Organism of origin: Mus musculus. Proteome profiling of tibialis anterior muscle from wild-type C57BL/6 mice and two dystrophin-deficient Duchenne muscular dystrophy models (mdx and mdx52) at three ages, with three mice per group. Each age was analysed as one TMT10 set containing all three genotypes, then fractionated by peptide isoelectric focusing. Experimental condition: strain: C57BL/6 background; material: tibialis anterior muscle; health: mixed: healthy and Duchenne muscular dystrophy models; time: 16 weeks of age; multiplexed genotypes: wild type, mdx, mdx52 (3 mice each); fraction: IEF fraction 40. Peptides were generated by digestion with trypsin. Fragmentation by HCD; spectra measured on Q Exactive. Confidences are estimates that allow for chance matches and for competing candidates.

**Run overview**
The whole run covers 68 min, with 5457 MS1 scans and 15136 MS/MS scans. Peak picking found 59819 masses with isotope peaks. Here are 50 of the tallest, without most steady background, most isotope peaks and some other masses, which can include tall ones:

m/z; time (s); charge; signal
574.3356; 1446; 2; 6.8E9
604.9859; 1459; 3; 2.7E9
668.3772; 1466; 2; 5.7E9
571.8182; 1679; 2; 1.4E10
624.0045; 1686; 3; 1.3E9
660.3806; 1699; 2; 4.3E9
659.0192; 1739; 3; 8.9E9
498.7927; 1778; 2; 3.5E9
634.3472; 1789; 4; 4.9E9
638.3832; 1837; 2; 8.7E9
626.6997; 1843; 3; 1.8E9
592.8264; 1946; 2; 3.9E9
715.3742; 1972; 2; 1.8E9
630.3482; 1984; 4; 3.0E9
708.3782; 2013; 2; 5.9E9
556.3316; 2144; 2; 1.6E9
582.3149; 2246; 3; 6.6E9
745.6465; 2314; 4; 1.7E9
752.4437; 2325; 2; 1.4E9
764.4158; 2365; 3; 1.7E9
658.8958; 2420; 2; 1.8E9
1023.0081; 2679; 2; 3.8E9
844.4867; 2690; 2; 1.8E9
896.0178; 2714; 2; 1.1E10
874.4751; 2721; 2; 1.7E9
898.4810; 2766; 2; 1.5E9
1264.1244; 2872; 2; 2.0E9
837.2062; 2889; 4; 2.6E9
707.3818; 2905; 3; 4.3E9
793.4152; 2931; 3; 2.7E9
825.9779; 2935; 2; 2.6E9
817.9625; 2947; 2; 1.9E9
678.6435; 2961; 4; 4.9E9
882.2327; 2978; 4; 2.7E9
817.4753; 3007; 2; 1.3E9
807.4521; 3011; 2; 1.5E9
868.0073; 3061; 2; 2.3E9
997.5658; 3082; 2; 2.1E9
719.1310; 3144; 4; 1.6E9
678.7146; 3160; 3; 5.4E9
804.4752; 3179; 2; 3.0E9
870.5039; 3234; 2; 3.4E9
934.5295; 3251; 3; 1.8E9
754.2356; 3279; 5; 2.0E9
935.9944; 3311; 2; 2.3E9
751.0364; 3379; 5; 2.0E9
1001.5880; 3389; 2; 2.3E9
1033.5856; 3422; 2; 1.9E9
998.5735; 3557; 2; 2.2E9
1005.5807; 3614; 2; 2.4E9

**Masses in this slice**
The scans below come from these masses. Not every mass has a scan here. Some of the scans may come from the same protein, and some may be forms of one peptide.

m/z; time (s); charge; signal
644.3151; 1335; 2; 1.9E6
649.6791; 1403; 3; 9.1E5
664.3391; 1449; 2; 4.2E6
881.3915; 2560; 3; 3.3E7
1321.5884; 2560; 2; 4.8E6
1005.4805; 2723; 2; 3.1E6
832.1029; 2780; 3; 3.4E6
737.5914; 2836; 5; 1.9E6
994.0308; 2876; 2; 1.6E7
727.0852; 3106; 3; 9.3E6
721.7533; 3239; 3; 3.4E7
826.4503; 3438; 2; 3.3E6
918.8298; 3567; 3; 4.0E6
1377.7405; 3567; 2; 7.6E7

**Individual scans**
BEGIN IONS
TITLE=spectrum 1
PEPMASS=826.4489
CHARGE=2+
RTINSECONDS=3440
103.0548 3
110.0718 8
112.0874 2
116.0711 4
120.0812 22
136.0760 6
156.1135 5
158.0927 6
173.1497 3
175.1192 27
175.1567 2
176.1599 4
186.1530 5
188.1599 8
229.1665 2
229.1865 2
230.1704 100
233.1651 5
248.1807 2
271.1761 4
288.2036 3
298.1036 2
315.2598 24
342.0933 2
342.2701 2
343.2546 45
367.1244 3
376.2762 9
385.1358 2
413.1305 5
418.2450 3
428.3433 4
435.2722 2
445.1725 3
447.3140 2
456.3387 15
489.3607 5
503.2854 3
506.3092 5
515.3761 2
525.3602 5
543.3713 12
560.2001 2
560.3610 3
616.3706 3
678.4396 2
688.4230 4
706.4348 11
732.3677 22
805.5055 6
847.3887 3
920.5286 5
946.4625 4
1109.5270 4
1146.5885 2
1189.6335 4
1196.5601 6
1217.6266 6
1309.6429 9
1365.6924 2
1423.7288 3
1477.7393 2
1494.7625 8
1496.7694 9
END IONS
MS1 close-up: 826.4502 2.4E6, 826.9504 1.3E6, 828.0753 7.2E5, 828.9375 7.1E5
Candidates, best first:
* [+229.1629]-LLSYVDD[-18.0106]EAFIR (0.75)
* [+229.1629]-LLSYVDDE[-18.0106]AFIR (0.10)
From: Glycogen phosphorylase, muscle form (Pygm, Q9WUB3)
Explained peaks for the first candidate:
imm R-NH3	112.0874
imm F	120.0812
imm Y	136.0760
y1-NH3	158.0927
y1	175.1192
whole tag	230.1704
y2-NH3	271.1761
y2	288.2036
internal-D[-18.0106]EA	298.1036
a1	315.2598
internal-DD[-18.0106]E	342.0933
b1	343.2546
internal-DD[-18.0106]EA	413.1305
y3-NH3	418.2450
a2	428.3433
y3	435.2722
internal-D[-18.0106]EAF	445.1725
b2	456.3387
y4	506.3092
a3	515.3761
b3-H2O	525.3602
b3	543.3713
a4	678.4396
b4-H2O	688.4230
b4	706.4348
y6	732.3677
b5	805.5055
y7	847.3887
b6	920.5286
y8	946.4625
y9	1109.5270
b8	1146.5885
a9	1189.6335
y10	1196.5601
b9	1217.6266
y11	1309.6429

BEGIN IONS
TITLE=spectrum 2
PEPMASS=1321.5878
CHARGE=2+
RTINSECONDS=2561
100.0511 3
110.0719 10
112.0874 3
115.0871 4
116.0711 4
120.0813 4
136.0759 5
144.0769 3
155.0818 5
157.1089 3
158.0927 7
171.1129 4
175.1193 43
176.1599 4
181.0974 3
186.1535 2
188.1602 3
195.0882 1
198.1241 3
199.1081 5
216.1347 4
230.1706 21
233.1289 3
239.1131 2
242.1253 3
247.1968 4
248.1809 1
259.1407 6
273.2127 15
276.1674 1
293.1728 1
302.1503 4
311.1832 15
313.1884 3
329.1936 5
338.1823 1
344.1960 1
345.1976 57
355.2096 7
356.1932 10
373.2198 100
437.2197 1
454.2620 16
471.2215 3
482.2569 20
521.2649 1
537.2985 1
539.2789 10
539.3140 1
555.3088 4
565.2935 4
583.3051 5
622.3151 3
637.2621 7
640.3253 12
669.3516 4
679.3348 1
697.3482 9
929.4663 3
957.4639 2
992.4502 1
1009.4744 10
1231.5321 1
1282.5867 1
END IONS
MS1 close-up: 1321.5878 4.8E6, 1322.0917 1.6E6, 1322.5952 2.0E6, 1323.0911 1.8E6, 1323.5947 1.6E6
Candidates, best first:
* [+229.1629]-DHTGGPYC[+57.0215]NEC[+57.0215]LPGFYGDPTR (0.99)
From: Laminin subunit alpha-2 (Lama2, Q60675)
Explained peaks:
imm H	110.0719
imm R-NH3	112.0874
imm F	120.0813
imm Y	136.0759
internal-GP	155.0818
y1-H2O	157.1089
y1-NH3	158.0927
internal-PT-CO	171.1129
y1	175.1193
internal-PT-H2O	181.0974
internal-PT	199.1081
whole tag	230.1706
internal-HT	239.1131
y2-NH3	259.1407
y2	276.1674
internal-PGF	302.1503
b1	345.1976
y3-H2O	355.2096
y3-NH3	356.1932
y3	373.2198
a2	454.2620
y4-NH3	471.2215
b2	482.2569
a3	555.3088
b3-H2O	565.2935
b3	583.3051
b4-H2O	622.3151
internal-PGFYGD	637.2621
b4	640.3253
a5	669.3516
b5-H2O	679.3348
b5	697.3482
a7	929.4663
b7	957.4639
y9-NH3	992.4502
y9	1009.4744
b9	1231.5321
y11	1282.5867

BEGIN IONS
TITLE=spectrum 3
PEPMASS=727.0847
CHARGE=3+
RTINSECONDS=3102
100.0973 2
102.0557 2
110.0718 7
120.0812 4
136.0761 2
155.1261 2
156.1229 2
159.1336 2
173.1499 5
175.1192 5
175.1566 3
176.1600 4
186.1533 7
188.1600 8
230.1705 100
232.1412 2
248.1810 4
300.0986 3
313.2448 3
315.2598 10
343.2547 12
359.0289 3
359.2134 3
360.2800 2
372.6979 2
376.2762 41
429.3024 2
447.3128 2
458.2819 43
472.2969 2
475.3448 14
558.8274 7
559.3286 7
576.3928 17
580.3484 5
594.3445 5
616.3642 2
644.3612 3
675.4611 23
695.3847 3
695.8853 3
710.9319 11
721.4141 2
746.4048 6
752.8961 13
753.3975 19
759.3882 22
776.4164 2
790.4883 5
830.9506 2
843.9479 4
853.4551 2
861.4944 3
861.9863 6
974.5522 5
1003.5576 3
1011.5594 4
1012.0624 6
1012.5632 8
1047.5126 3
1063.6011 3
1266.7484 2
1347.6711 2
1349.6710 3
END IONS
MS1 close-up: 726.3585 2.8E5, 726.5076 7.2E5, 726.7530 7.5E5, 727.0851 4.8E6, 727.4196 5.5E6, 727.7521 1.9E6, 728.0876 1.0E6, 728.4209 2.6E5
Candidates, best first:
* [+229.1629]-LDWDK[+229.1629]AW[+15.9949]DVTVK[+229.1629] (0.90)
From: Glycogen phosphorylase, muscle form (Pygm, Q9WUB3)
Explained peaks:
whole tag	230.1705
a1	315.2598
b1	343.2547
y1	376.2762
internal-K[+229.1629]A	429.3024
b2	458.2819
y2	475.3448
b5^2	558.8274
b5^2+i	559.3286
y3	576.3928
b6^2	594.3445
a3	616.3642
b3	644.3612
y4	675.4611
b7^2	695.3847
b7^2+i	695.8853
y8^2	710.9319
p-NH3^3	721.4141
internal-DK[+229.1629]AW[+15.9949]	746.4048
b8^2	752.8961
b8^2+i	753.3975
b4	759.3882
y5	790.4883
b10-H2O^2	843.9479
y10^2	861.4944
y6-H2O	974.5522
y7	1063.6011

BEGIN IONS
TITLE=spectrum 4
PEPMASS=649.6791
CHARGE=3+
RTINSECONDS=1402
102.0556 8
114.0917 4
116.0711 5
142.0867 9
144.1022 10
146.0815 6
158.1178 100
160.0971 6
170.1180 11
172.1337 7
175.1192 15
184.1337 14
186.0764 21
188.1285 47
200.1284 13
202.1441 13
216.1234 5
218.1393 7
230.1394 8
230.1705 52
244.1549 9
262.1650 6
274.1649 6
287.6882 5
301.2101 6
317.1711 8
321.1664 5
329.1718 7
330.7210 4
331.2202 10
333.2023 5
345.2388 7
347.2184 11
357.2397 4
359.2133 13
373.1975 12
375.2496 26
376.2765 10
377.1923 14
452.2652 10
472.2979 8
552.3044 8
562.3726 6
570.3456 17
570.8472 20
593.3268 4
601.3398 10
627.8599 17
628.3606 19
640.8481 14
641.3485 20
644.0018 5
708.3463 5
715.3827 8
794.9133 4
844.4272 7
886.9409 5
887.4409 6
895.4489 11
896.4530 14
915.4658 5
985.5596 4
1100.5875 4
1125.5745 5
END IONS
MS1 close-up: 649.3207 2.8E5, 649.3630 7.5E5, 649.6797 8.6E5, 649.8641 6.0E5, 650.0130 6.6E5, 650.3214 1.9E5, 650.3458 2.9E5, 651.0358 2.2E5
Candidates, best first:
* [+229.1629]-ELENEAENEQK[+229.1629]R (0.40)
Explained peaks:
imm E	102.0556
y1	175.1192
whole tag	230.1705
y3^2	330.7210
a1	331.2202
b1	359.2133
y5^2	452.2652
b2	472.2979
y7^2	552.3044
b3	601.3398
p-NH3^3	644.0018
b4	715.3827
y11^2	794.9133
b5	844.4272
b6	915.4658

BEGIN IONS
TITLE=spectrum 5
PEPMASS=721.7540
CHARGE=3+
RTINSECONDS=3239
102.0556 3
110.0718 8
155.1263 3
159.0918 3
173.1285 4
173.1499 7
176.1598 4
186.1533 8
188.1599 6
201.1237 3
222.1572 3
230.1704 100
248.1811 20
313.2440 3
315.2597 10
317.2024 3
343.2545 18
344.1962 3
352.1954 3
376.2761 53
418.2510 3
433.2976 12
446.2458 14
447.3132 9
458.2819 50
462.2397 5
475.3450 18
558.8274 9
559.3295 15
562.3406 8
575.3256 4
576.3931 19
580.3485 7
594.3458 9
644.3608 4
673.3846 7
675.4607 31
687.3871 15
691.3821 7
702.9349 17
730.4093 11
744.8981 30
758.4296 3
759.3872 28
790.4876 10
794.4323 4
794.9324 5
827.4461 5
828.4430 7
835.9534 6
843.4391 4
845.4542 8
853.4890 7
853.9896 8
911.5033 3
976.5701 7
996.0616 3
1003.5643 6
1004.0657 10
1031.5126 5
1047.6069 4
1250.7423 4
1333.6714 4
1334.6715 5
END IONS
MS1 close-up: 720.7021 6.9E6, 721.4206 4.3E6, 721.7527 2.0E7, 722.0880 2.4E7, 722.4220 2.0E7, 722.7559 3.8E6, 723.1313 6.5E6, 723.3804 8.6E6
Relative to scan 3, the neutral mass is about 15.99 Da lighter. Recurring here: that scan's b4, b5^2, b6^2, y1, y2, y3, y4 and y5. Shifted by that mass, divided by the ion's charge: that scan's b7^2 to 687.3871, b8^2 to 744.8981, y7 to 1047.6069, y8^2 to 702.9349, y10^2 to 853.4890.
Candidates, best first:
* [+229.1629]-LDWDK[+229.1629]AWDVTVK[+229.1629] (0.99)
From: Glycogen phosphorylase, muscle form (Pygm, Q9WUB3)
Explained peaks:
imm W	159.0918
internal-VT-CO	173.1285
internal-VT	201.1237
whole tag	230.1704
a1	315.2597
b1	343.2545
y1	376.2761
b2	458.2819
y2	475.3450
b5^2	558.8274
y3	576.3931
b6^2	594.3458
b3	644.3608
y4	675.4607
b7^2	687.3871
y8^2	702.9349
internal-WDK[+229.1629]A	730.4093
b8^2	744.8981
b4	759.3872
y5	790.4876
b9^2	794.4323
b9^2+i	794.9324
b10-H2O^2	835.9534
y10^2	853.4890
y10^2+i	853.9896
y6	976.5701
y7	1047.6069

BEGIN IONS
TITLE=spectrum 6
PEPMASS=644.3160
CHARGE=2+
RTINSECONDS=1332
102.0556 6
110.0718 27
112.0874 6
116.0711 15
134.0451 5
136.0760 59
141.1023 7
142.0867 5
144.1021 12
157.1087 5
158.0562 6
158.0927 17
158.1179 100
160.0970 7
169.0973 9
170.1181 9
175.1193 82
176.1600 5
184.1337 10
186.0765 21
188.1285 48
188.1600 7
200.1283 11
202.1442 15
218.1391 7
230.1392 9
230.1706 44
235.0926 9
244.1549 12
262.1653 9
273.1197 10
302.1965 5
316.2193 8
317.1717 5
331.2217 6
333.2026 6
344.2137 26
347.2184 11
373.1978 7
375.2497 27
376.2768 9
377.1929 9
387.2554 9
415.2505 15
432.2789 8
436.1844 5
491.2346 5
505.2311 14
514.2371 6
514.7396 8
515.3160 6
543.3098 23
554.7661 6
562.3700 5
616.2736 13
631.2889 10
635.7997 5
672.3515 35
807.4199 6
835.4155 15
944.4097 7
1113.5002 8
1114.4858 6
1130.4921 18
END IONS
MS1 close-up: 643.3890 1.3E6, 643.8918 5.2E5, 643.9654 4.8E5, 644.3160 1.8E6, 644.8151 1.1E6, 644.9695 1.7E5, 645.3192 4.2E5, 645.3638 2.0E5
Candidates, best first:
* [+229.1629]-NAQEYYDR (0.99)
From: Glycogen phosphorylase, muscle form (Pygm, Q9WUB3)
Explained peaks:
imm E	102.0556
imm R-NH3	112.0874
imm Y	136.0760
y1-H2O	157.1087
y1-NH3	158.0927
y1	175.1193
whole tag	230.1706
y2-NH3	273.1197
a1	316.2193
b1	344.2137
a2	387.2554
b2	415.2505
y3-NH3	436.1844
a3	515.3160
b3	543.3098
y4	616.2736
p-NH3^2	635.7997
b4	672.3515
a5	807.4199
b5	835.4155
y7	944.4097
b7	1113.5002

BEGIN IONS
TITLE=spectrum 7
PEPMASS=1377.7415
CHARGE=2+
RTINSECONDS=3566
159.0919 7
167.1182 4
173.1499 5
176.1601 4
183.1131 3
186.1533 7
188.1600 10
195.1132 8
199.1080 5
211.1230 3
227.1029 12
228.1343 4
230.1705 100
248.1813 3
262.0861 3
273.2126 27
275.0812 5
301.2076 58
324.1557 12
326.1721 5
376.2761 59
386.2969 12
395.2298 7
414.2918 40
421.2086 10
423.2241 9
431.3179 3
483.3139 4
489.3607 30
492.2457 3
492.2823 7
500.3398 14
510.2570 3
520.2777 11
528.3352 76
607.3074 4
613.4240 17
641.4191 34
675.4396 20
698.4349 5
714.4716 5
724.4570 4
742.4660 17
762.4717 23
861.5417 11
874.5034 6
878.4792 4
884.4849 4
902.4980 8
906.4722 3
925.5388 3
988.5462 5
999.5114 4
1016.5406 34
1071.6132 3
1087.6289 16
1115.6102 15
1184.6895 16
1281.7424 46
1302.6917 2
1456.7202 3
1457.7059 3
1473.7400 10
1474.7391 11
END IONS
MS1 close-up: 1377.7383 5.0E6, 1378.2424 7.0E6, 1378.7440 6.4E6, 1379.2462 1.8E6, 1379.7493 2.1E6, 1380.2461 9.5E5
Candidates, best first:
* [+229.1629]-ALNLTC[+57.0215]NVWGDPPPEVSWLK[+229.1629] (0.99)
From: Myomesin-1 (Myom1, Q62234)
Explained peaks:
imm W	159.0919
internal-PP-CO	167.1182
internal-PP	195.1132
internal-PE-CO	199.1080
internal-PE	227.1029
internal-LN	228.1343
whole tag	230.1705
internal-TC[+57.0215]	262.0861
a1	273.2126
internal-C[+57.0215]N	275.0812
b1	301.2076
internal-PPE	324.1557
internal-PEV	326.1721
y1	376.2761
a2	386.2969
b2	414.2918
internal-PPPE	421.2086
internal-PPEV	423.2241
y2	489.3607
a3	500.3398
internal-PPEVS	510.2570
internal-PPPEV	520.2777
b3	528.3352
internal-PPPEVS	607.3074
a4	613.4240
b4	641.4191
y3	675.4396
a5	714.4716
b5-H2O	724.4570
b5	742.4660
y4	762.4717
y5	861.5417
a6	874.5034
b6-H2O	884.4849
b6	902.4980
a7	988.5462
b7-NH3	999.5114
b7	1016.5406
y7	1087.6289
b8	1115.6102
y8	1184.6895
y9	1281.7424
b11-NH3	1456.7202
b11	1473.7400
b11+i	1474.7391

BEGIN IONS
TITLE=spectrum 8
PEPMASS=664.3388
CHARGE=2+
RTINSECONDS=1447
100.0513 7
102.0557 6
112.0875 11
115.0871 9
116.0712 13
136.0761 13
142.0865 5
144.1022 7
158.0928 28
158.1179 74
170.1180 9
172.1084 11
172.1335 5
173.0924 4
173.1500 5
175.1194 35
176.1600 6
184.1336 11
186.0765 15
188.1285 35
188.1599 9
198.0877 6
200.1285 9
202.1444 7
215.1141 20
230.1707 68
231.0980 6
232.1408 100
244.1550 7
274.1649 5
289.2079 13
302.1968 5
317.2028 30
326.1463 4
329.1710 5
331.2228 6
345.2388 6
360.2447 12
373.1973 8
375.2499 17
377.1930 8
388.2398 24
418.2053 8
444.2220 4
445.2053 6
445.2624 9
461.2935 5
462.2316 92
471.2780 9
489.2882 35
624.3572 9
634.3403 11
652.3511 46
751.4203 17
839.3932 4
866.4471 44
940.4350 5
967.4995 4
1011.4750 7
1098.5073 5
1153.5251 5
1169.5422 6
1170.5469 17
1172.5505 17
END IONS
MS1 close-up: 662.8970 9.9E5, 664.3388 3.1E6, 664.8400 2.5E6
Candidates, best first:
* [+229.1629]-SATYVN[+0.9840]TEGR (0.99)
From: NADH-ubiquinone oxidoreductase 75 kDa subunit, mitochondrial (Ndufs1, Q91VD9)
Explained peaks:
imm E	102.0557
imm R-NH3	112.0875
imm Y	136.0761
y1-NH3	158.0928
internal-AT	173.0924
y1	175.1194
y2-NH3	215.1141
whole tag	230.1707
internal-TE	231.0980
y2	232.1408
a1	289.2079
b1	317.2028
a2	360.2447
b2	388.2398
y4-H2O	444.2220
y4-NH3	445.2053
a3	461.2935
y4	462.2316
b3-H2O	471.2780
b3	489.2882
a4	624.3572
b4-H2O	634.3403
b4	652.3511
b5	751.4203
y7	839.3932
b6	866.4471
y8	940.4350
b7	967.4995
y9	1011.4750

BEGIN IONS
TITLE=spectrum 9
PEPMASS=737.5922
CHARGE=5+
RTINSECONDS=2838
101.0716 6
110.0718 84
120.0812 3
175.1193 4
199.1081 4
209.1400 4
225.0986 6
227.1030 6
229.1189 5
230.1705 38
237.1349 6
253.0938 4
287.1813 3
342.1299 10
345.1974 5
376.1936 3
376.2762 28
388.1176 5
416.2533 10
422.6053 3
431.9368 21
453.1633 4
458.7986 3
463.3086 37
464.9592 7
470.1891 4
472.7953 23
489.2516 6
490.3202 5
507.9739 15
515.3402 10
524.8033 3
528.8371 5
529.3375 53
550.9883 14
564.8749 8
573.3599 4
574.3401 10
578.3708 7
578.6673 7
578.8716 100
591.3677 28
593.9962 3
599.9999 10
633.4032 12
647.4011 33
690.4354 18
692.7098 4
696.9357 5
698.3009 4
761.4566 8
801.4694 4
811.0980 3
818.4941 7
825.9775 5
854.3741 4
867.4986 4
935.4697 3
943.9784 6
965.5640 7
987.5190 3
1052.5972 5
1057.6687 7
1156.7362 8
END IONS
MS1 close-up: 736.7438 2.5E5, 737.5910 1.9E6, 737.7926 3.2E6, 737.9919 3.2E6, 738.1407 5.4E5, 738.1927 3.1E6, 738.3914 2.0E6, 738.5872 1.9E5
Candidates, best first:
* [+229.1629]-DK[+229.1629]ELLVHVEEM[+15.9949]PEDQLDHSFQVQSK[+229.1629] (0.99)
From: Guanylate-binding protein 7 (Gbp7, Q91Z40)
Explained peaks:
imm Q	101.0716
imm H	110.0718
imm F	120.0812
internal-PE-CO	199.1081
internal-VH-CO	209.1400
internal-HS	225.0986
internal-PE	227.1030
internal-VE	229.1189
whole tag	230.1705
internal-VH	237.1349
internal-DH	253.0938
y3-H2O^2	287.1813
internal-PED	342.1299
b1	345.1974
y1	376.2762
b3^2	416.2533
b7^3	431.9368
y2	463.3086
b8^3	464.9592
internal-PEDQ	470.1891
b4^2	472.7953
b9^3	507.9739
b5^2	529.3375
b10^3	550.9883
y3-H2O	573.3599
y3-NH3	574.3401
b6^2	578.8716
y3	591.3677
b11^3	599.9999
b7^2	647.4011
y4	690.4354
b8^2	696.9357
internal-PEDQLD	698.3009
b9^2	761.4566
y5-NH3	801.4694
y5	818.4941
b10^2	825.9775
y14-NH3^2	935.4697
y14^2	943.9784
y6	965.5640
y7	1052.5972
b5	1057.6687
b6	1156.7362

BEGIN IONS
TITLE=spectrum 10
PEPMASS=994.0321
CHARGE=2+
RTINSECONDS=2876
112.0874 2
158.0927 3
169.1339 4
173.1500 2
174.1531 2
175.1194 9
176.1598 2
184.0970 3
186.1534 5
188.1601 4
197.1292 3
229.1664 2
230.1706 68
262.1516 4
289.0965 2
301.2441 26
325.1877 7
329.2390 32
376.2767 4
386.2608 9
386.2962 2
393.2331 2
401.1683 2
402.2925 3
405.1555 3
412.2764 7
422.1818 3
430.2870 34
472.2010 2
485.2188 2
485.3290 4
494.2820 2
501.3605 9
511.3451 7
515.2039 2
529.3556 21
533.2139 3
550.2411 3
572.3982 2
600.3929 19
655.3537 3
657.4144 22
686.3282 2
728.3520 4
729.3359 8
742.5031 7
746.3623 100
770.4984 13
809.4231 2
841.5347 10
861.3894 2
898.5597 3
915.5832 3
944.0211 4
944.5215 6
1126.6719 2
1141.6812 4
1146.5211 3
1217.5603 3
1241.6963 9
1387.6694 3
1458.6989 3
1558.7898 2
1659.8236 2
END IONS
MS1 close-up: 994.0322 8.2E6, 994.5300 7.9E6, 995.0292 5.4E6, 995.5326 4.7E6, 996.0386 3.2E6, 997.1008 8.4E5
Candidates, best first:
* [+229.1629]-VTVAGLAGK[+100.0160]DPVQC[+57.0215]SR (0.90)
From: Parkinson disease protein 7 homolog (Park7, Q99LX0)
Explained peaks:
imm R-NH3	112.0874
y1-NH3	158.0927
internal-PV-CO	169.1339
y1	175.1194
internal-PV	197.1292
whole tag	230.1706
y2	262.1516
internal-QC[+57.0215]	289.0965
a1	301.2441
internal-PVQ	325.1877
b1	329.2390
internal-GK[+100.0160]D	401.1683
a2	402.2925
y3-NH3	405.1555
b2-H2O	412.2764
y3	422.1818
b2	430.2870
internal-AGK[+100.0160]D	472.2010
internal-PVQC[+57.0215]	485.2188
a3	501.3605
b3-H2O	511.3451
b3	529.3556
y4-NH3	533.2139
y4	550.2411
a4	572.3982
b4	600.3929
b5	657.4144
y6-H2O	728.3520
y6-NH3	729.3359
a6	742.5031
y6	746.3623
b6	770.4984
b7	841.5347
y7	861.3894
b8	898.5597
b9	1126.6719
y9	1146.5211
y10	1217.5603
b10	1241.6963
y12	1387.6694
y13	1458.6989

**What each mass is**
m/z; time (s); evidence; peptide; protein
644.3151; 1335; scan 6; [+229.1629]-NAQEYYDR; Pygm
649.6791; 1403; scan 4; [+229.1629]-ELENEAENEQK[+229.1629]R (only a guess); -
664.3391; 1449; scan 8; [+229.1629]-SATYVN[+0.9840]TEGR; Ndufs1
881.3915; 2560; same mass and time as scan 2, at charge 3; [+229.1629]-DHTGGPYC[+57.0215]NEC[+57.0215]LPGFYGDPTR; Lama2
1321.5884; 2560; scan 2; [+229.1629]-DHTGGPYC[+57.0215]NEC[+57.0215]LPGFYGDPTR; Lama2
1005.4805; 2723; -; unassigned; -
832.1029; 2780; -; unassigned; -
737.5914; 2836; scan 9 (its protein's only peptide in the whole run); [+229.1629]-DK[+229.1629]ELLVHVEEM[+15.9949]PEDQLDHSFQVQSK[+229.1629]; Gbp7 (rests on one peptide)
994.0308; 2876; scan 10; [+229.1629]-VTVAGLAGK[+100.0160]DPVQC[+57.0215]SR; Park7
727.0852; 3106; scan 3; [+229.1629]-LDWDK[+229.1629]AW[+15.9949]DVTVK[+229.1629]; Pygm
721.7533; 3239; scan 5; [+229.1629]-LDWDK[+229.1629]AWDVTVK[+229.1629]; Pygm
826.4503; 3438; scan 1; [+229.1629]-LLSYVDD[-18.0106]EAFIR (site uncertain); Pygm
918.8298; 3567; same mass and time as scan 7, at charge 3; [+229.1629]-ALNLTC[+57.0215]NVWGDPPPEVSWLK[+229.1629]; Myom1
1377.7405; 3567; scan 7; [+229.1629]-ALNLTC[+57.0215]NVWGDPPPEVSWLK[+229.1629]; Myom1

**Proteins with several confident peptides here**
- Scans 1, 3, 5 and 6: 3 peptides of Glycogen phosphorylase, muscle form (Pygm, Q9WUB3). These scans cover residues 360-371, 522-533 and 728-735 of its 842 residues.